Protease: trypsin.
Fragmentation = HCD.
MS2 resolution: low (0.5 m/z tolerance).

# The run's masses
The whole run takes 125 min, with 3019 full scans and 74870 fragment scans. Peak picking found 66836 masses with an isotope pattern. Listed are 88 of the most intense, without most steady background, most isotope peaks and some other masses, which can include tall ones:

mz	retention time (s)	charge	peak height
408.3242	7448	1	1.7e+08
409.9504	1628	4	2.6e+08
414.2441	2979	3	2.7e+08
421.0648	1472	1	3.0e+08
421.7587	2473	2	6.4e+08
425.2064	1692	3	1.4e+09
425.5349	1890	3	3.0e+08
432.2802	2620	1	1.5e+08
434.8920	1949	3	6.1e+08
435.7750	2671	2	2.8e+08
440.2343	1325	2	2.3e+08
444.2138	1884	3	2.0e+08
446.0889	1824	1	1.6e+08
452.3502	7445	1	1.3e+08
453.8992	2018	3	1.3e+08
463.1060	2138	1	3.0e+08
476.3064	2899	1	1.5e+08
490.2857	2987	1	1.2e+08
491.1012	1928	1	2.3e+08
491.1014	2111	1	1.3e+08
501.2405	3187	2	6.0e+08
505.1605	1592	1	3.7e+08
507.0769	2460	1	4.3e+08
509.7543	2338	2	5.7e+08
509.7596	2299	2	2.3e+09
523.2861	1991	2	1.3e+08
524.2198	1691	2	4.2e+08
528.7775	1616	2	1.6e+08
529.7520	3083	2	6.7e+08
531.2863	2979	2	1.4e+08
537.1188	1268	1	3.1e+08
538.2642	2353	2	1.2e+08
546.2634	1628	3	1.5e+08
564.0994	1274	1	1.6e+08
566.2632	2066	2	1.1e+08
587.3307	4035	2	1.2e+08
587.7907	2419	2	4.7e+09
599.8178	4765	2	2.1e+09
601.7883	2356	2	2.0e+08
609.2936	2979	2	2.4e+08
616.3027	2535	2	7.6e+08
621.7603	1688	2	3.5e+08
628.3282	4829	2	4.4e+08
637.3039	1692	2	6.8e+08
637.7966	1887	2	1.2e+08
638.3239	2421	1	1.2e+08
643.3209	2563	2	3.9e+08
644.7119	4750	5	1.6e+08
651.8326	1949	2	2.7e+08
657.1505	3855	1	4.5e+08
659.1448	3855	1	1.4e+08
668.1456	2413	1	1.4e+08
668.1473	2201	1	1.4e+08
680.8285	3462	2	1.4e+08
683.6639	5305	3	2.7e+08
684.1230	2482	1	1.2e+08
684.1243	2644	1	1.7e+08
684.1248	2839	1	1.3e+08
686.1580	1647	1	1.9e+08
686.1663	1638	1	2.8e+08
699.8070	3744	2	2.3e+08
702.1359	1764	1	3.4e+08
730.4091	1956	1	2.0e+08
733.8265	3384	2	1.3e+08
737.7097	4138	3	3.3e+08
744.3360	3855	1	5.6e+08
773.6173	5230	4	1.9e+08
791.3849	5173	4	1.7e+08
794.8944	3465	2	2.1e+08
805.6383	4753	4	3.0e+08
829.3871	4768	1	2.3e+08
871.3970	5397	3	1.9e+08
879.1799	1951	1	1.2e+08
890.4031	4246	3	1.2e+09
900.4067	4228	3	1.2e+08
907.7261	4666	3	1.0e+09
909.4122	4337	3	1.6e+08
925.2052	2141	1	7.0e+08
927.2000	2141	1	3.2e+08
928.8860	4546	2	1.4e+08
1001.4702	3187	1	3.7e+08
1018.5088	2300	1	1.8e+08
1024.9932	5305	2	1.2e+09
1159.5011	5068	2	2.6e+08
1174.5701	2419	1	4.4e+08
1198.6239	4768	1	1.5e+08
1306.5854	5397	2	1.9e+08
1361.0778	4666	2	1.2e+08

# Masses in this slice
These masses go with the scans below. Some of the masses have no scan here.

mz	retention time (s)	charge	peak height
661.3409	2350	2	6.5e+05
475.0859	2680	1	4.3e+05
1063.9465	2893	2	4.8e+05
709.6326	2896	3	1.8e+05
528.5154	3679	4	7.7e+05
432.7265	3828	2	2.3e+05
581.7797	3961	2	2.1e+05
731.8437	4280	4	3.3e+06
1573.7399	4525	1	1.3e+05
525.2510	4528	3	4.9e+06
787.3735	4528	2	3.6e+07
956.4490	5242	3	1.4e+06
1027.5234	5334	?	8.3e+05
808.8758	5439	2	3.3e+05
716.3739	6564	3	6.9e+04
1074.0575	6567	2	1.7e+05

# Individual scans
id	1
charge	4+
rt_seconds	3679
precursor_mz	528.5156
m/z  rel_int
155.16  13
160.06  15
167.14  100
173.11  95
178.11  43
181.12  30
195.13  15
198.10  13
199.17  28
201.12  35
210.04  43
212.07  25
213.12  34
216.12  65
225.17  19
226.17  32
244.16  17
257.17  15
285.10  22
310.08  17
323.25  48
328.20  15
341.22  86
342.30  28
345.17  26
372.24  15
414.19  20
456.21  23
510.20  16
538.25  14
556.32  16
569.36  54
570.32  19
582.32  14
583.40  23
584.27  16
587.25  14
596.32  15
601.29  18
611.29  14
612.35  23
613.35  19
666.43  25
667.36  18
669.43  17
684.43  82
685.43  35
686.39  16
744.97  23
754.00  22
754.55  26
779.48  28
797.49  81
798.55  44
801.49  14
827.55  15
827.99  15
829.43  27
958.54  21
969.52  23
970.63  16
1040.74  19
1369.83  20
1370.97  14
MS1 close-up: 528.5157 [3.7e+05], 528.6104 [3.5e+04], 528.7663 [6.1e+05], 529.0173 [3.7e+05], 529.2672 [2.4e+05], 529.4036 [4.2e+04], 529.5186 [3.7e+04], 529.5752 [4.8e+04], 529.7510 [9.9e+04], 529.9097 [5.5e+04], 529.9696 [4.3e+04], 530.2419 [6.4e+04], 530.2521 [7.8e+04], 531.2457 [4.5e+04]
First choice: LSQEFHSLEDKLDLDH(cam)K
Confidence: 75%
Alternatives: something else, probability 25%
What each peak is: a(2) = 173.11, b(2) = 201.12, y(2)-H2O = 323.25, y(2) = 341.22, y(3) = 456.21, y(4) = 569.36, y(4) iso1 = 570.32, b(5)-H2O = 587.25, y(5) = 684.43, y(12)-H2O^2+ = 744.97, y(12)^2+ = 754.00, y(6)-H2O = 779.48, y(6) = 797.49, y(6) iso1 = 798.55, y(13)^2+ = 827.55, b(7) = 829.43, y(11) = 1369.83, y(11) iso1 = 1370.97

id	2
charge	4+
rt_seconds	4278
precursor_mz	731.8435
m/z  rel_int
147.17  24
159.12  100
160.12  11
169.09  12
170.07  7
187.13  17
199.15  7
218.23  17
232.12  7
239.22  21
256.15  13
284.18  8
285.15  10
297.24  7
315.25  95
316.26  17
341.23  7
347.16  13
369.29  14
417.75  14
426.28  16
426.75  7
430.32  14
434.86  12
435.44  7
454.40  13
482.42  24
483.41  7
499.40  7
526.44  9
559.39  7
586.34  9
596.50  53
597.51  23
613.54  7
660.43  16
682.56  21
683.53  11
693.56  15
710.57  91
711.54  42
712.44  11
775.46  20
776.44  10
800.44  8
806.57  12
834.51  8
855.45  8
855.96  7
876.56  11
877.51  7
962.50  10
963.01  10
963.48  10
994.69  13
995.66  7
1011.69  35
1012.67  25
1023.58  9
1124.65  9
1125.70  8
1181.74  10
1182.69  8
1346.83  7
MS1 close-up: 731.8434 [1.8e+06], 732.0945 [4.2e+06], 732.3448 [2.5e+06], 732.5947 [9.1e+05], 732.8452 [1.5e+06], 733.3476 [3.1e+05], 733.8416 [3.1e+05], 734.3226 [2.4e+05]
First choice: no peptide assigned

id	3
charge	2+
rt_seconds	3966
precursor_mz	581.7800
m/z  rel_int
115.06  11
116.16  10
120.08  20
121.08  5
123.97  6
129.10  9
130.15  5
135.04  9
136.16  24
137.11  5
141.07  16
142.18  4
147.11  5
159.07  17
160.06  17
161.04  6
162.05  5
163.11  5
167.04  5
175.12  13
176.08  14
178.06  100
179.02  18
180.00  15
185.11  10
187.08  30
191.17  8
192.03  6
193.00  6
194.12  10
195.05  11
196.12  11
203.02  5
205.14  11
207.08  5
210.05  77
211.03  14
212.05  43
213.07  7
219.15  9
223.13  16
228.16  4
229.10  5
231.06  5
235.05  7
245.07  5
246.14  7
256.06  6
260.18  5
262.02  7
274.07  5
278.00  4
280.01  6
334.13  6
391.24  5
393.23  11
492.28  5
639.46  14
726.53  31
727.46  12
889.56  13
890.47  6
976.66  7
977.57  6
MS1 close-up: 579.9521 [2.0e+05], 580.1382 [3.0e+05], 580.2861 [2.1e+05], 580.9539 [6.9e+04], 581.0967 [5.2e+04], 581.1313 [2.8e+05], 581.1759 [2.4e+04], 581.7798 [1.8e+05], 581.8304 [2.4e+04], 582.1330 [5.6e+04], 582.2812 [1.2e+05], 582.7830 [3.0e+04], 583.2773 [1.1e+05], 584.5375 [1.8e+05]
First choice: ADSYSFVFAR
Confidence: 99%
What each peak is: immonium F = 120.08, immonium Y = 136.16, a(2) = 159.07, y(1) = 175.12, b(2) = 187.08, y(2)-H2O = 228.16, y(2)-NH3 = 229.10, b(3)-H2O = 256.06, b(3) = 274.07, y(3) = 393.23, y(4) = 492.28, y(5) = 639.46, y(6) = 726.53, y(6) iso1 = 727.46, y(7) = 889.56, y(7) iso1 = 890.47, y(8) = 976.66, y(8) iso1 = 977.57

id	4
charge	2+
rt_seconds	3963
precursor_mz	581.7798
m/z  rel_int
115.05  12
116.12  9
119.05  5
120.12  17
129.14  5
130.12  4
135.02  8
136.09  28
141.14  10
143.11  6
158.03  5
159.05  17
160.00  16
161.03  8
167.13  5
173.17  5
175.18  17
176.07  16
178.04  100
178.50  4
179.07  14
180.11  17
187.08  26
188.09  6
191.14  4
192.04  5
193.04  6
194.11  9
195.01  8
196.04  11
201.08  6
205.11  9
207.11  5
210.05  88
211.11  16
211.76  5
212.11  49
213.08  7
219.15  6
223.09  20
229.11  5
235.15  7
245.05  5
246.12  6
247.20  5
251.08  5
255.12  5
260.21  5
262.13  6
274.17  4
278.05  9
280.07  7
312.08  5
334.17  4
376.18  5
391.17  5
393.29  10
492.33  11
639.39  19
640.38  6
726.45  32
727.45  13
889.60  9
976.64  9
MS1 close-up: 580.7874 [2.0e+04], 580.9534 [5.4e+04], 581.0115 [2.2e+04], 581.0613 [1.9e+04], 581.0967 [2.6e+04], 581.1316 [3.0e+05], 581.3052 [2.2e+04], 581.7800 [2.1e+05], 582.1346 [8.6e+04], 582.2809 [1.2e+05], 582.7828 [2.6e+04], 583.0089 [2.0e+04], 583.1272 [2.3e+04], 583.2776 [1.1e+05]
Same precursor as scan 3 and at about the same time. The peaks in common include scan 3's b(3), y(1), y(3), y(4), y(5), y(6), y(7) and y(8).
First choice: ADSYSFVFAR
Confidence: 99%
What each peak is: immonium F = 120.12, immonium Y = 136.09, a(2) = 159.05, y(1) = 175.18, b(2) = 187.08, y(2)-NH3 = 229.11, b(3) = 274.17, y(3)-NH3 = 376.18, y(3) = 393.29, y(4) = 492.33, y(5) = 639.39, y(5) iso1 = 640.38, y(6) = 726.45, y(6) iso1 = 727.45, y(7) = 889.60, y(8) = 976.64

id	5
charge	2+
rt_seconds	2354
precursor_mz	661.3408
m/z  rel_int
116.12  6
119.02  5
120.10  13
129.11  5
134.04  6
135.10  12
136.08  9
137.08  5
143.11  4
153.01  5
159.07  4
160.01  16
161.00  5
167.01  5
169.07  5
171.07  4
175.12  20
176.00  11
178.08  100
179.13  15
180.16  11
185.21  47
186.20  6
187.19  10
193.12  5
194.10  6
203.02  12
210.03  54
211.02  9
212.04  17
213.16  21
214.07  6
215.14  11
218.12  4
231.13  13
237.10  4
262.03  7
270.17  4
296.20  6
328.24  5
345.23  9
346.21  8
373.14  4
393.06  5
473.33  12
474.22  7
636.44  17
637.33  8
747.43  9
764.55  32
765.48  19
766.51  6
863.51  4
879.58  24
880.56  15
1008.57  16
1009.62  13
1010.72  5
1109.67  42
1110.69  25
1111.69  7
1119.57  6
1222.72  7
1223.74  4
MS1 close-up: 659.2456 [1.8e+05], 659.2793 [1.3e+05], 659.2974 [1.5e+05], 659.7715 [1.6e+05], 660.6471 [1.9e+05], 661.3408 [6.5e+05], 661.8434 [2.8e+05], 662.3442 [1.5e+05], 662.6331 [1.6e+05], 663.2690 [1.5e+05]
First choice: VLTDEQYQAVR
Confidence: 60%
Alternatives: VLTEDQYQAVR, probability 30%
What each peak is, assuming the first: y(1) = 175.12, a(2) = 185.21, b(2) = 213.16, b(3)-H2O = 296.20, y(3)-NH3 = 328.24, y(3) = 345.23, y(4) = 473.33, y(5) = 636.44, y(5) iso1 = 637.33, y(6)-NH3 = 747.43, y(6) = 764.55, y(6) iso1 = 765.48, y(8) = 1008.57, y(8) iso1 = 1009.62, y(9) = 1109.67, y(9) iso1 = 1110.69, a(10) = 1119.57, y(10) = 1222.72, y(10) iso1 = 1223.74

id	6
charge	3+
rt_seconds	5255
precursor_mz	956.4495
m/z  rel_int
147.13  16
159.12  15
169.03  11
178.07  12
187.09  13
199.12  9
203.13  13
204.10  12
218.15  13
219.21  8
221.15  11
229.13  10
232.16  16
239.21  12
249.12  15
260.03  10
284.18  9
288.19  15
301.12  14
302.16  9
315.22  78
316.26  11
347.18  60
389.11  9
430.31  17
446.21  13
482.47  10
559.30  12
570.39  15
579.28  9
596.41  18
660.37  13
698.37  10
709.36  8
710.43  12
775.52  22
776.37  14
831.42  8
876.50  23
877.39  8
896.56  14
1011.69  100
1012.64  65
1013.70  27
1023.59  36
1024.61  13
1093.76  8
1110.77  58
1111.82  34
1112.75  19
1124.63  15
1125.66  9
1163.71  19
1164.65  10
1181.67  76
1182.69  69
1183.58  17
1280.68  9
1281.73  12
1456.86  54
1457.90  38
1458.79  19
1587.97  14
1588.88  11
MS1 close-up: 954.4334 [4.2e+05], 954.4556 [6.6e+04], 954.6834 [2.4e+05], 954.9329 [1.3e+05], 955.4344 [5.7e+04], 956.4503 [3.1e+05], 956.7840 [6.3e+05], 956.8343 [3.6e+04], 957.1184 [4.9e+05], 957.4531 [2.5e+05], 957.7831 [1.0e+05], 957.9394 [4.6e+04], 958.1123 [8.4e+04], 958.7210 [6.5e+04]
First choice: VRLLNNWDVC(cam)ADMVGTFTDTEDPAK
Confidence: 99%
What each peak is: y(1) = 147.13, immonium W = 159.12, y(2) = 218.15, b(2)-NH3 = 239.21, y(3) = 315.22, y(4) = 430.31, b(4) = 482.47, y(5) = 559.30, b(5) = 596.41, y(6) = 660.37, b(6) = 710.43, y(7) = 775.52, y(7) iso1 = 776.37, y(8) = 876.50, y(8) iso1 = 877.39, b(7) = 896.56, b(8) = 1011.69, b(8) iso1 = 1012.64, y(9) = 1023.59, y(9) iso1 = 1024.61, b(9)-NH3 = 1093.76, b(9) = 1110.77, b(9) iso1 = 1111.82, y(10) = 1124.63, y(10) iso1 = 1125.66, y(11)-H2O = 1163.71, y(11) = 1181.67, y(11) iso1 = 1182.69, y(12) = 1280.68, b(12) = 1456.86, b(12) iso1 = 1457.90, b(13) = 1587.97, b(13) iso1 = 1588.88

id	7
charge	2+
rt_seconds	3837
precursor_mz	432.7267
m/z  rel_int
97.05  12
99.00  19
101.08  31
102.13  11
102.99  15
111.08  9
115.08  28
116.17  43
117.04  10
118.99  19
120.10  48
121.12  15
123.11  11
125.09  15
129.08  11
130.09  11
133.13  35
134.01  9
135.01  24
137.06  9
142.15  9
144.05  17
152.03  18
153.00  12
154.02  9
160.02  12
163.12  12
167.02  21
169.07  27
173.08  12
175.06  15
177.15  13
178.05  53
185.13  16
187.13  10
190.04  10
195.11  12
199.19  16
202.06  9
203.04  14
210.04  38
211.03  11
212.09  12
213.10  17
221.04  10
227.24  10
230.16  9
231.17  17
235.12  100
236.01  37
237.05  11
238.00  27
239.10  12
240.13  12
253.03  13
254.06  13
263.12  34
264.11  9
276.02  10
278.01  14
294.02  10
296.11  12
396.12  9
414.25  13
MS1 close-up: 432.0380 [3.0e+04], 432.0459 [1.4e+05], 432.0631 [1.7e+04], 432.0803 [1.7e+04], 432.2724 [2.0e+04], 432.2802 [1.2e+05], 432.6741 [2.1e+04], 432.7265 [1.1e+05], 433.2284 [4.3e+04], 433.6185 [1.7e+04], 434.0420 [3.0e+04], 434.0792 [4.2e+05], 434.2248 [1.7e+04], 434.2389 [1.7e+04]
First choice: unidentified

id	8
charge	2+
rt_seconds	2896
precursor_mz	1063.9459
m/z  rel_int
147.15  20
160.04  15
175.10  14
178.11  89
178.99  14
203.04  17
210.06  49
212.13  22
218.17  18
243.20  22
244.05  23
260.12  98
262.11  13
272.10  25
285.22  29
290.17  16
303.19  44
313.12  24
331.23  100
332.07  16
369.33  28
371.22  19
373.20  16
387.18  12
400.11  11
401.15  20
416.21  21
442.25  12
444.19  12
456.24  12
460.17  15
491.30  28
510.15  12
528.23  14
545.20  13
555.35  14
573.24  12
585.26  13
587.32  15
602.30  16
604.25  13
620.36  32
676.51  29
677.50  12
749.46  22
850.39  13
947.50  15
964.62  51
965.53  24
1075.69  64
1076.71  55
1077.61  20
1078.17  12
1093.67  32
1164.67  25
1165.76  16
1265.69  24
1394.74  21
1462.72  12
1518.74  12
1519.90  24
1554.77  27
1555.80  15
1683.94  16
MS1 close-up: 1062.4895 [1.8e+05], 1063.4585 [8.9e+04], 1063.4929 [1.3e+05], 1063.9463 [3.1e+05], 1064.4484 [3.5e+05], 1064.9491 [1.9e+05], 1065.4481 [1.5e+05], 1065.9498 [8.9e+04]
First choice: SDGAIEC(cam)ETAENTEEC(cam)IAK
Confidence: 99%
What each peak is: y(1) = 147.15, a(2) = 175.10, b(2) = 203.04, y(2) = 218.17, b(3) = 260.12, a(4) = 303.19, b(4)-H2O = 313.12, b(4) or y(3) = 331.23, a(5) = 416.21, b(5) = 444.19, y(4) = 491.30, b(6)-H2O = 555.35, b(6) = 573.24, y(5)-H2O = 602.30, y(5) = 620.36, y(6) = 749.46, y(7) = 850.39, y(8)-NH3 = 947.50, y(8) = 964.62, y(8) iso1 = 965.53, y(9) = 1093.67, y(10) = 1164.67, y(10) iso1 = 1165.76, y(11) = 1265.69, y(12) = 1394.74, y(13) = 1554.77, y(13) iso1 = 1555.80, y(14) = 1683.94

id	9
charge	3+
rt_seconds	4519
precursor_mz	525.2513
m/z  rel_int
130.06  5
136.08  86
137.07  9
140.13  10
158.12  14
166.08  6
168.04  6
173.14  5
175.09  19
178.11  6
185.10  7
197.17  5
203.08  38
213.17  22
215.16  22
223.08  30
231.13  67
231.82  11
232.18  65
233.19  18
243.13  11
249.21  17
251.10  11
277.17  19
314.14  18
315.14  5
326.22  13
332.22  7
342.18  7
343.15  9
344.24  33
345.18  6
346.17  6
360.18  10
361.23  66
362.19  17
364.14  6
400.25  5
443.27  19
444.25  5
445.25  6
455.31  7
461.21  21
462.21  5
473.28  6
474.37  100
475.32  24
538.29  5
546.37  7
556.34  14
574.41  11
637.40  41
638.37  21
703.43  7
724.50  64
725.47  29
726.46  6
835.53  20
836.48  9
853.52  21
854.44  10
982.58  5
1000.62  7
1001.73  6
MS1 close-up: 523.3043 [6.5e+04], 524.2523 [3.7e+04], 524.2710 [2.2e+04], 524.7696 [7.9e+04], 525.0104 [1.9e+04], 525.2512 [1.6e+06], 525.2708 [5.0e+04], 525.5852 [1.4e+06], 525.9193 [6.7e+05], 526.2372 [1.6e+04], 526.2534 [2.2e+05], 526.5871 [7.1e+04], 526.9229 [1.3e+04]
First choice: TETELFESYIEGR
Confidence: 99%
What each peak is: immonium Y = 136.08, y(1)-NH3 = 158.12, y(1) = 175.09, a(2) = 203.08, b(2)-H2O = 213.17, y(2)-NH3 = 215.16, b(2) = 231.13, y(2) = 232.18, b(3)-H2O = 314.14, b(3) = 332.22, y(3)-H2O = 343.15, y(3)-NH3 = 344.24, y(3) = 361.23, y(3) iso1 = 362.19, b(4)-H2O = 443.27, b(4)-H2O iso1 = 444.25, b(4) = 461.21, b(4) iso1 = 462.21, y(4) = 474.37, y(4) iso1 = 475.32, b(5)-H2O = 556.34, b(5) = 574.41, y(5) = 637.40, y(5) iso1 = 638.37, b(6)-H2O = 703.43, y(6) = 724.50, y(6) iso1 = 725.47, y(7) = 853.52, y(7) iso1 = 854.44, y(8)-H2O = 982.58, y(8) = 1000.62

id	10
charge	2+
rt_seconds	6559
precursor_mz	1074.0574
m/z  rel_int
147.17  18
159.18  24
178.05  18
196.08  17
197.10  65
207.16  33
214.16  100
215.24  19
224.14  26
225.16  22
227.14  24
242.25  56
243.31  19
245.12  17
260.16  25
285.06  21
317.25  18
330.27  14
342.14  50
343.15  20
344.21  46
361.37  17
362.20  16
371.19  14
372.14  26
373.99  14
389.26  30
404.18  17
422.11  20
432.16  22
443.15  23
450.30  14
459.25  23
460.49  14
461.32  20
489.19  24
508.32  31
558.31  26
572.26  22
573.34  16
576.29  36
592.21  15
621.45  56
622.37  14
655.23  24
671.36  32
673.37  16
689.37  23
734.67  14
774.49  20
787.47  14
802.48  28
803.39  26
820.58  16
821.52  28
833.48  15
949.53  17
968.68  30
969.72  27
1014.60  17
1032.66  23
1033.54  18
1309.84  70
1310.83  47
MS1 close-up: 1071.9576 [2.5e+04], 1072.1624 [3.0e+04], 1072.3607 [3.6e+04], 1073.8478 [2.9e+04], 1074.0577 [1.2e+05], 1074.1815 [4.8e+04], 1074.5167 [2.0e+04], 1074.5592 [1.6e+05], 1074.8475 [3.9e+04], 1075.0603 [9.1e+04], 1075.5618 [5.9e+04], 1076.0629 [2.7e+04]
First choice: QLFSGGTFPEDFSILFTIK
Confidence: 99%
What each peak is: y(1) = 147.17, a(2) = 214.16, b(2)-H2O = 224.14, b(2) or y(2)-H2O = 242.25, y(2) = 260.16, y(3) = 361.37, b(3)-H2O = 371.19, b(3)-NH3 = 372.14, b(3) = 389.26, b(4)-NH3 = 459.25, y(4) = 508.32, b(6)-H2O = 572.26, y(5) = 621.45, y(5) iso1 = 622.37, b(7)-H2O = 673.37, y(6) = 734.67, y(7) = 821.52, y(8) = 968.68, y(11) = 1309.84, y(11) iso1 = 1310.83

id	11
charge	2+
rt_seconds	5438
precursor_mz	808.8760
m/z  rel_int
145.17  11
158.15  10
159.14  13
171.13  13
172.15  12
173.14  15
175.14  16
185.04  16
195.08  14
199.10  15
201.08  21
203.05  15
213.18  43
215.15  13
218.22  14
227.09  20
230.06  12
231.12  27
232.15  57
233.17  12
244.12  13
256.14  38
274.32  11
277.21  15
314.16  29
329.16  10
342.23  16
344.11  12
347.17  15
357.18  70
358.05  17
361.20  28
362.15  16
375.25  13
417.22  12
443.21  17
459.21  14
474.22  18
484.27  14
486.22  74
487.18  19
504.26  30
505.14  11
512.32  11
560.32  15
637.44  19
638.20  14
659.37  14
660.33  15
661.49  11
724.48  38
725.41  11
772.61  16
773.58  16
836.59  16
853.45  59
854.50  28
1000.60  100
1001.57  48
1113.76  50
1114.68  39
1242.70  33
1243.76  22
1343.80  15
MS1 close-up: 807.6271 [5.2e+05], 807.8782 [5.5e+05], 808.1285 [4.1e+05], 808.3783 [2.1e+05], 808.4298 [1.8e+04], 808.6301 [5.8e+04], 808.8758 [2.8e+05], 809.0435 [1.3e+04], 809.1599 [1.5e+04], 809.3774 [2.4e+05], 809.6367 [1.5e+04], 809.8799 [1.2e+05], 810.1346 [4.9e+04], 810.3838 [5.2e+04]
Relative to scan 9, this peptide measures about 43.01 Da heavier. The peaks in common include scan 9's y(1), y(2), y(3), y(4), y(5), y(6), y(7) and y(8). Moved by the same mass: scan 9's b(2) to 274.32, b(3) to 375.25, b(4) to 504.26.
First choice: (carb)-TETELFESYIEGR
Confidence: 90%
What each peak is: b(1) = 145.17, y(1)-NH3 = 158.15, y(1) = 175.14, y(2)-NH3 = 215.15, y(2) = 232.15, b(2)-H2O = 256.14, b(2) = 274.32, a(3) = 347.17, b(3)-H2O = 357.18, b(3)-H2O iso1 = 358.05, y(3) = 361.20, b(3) = 375.25, y(4) = 474.22, b(4)-H2O = 486.22, b(4)-H2O iso1 = 487.18, b(4) = 504.26, b(4) iso1 = 505.14, y(5) = 637.44, y(6) = 724.48, y(6) iso1 = 725.41, y(7) = 853.45, y(7) iso1 = 854.50, y(8) = 1000.60, y(8) iso1 = 1001.57, y(9) = 1113.76, y(9) iso1 = 1114.68, y(10) = 1242.70, y(10) iso1 = 1243.76, y(11) = 1343.80

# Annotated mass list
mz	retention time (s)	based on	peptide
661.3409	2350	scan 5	VLTDEQYQAVR (uncertain)
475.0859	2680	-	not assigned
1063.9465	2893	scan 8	SDGAIEC(cam)ETAENTEEC(cam)IAK
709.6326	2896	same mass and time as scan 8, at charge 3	SDGAIEC(cam)ETAENTEEC(cam)IAK
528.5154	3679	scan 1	LSQEFHSLEDKLDLDH(cam)K (uncertain)
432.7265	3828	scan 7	not assigned
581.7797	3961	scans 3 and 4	ADSYSFVFAR
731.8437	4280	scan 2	not assigned
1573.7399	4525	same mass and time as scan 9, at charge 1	TETELFESYIEGR
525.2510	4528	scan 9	TETELFESYIEGR
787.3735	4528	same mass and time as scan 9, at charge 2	TETELFESYIEGR
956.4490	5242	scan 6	VRLLNNWDVC(cam)ADMVGTFTDTEDPAK
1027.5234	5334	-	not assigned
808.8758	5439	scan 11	(carb)-TETELFESYIEGR
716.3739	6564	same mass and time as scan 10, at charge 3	QLFSGGTFPEDFSILFTIK
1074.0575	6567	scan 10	QLFSGGTFPEDFSILFTIK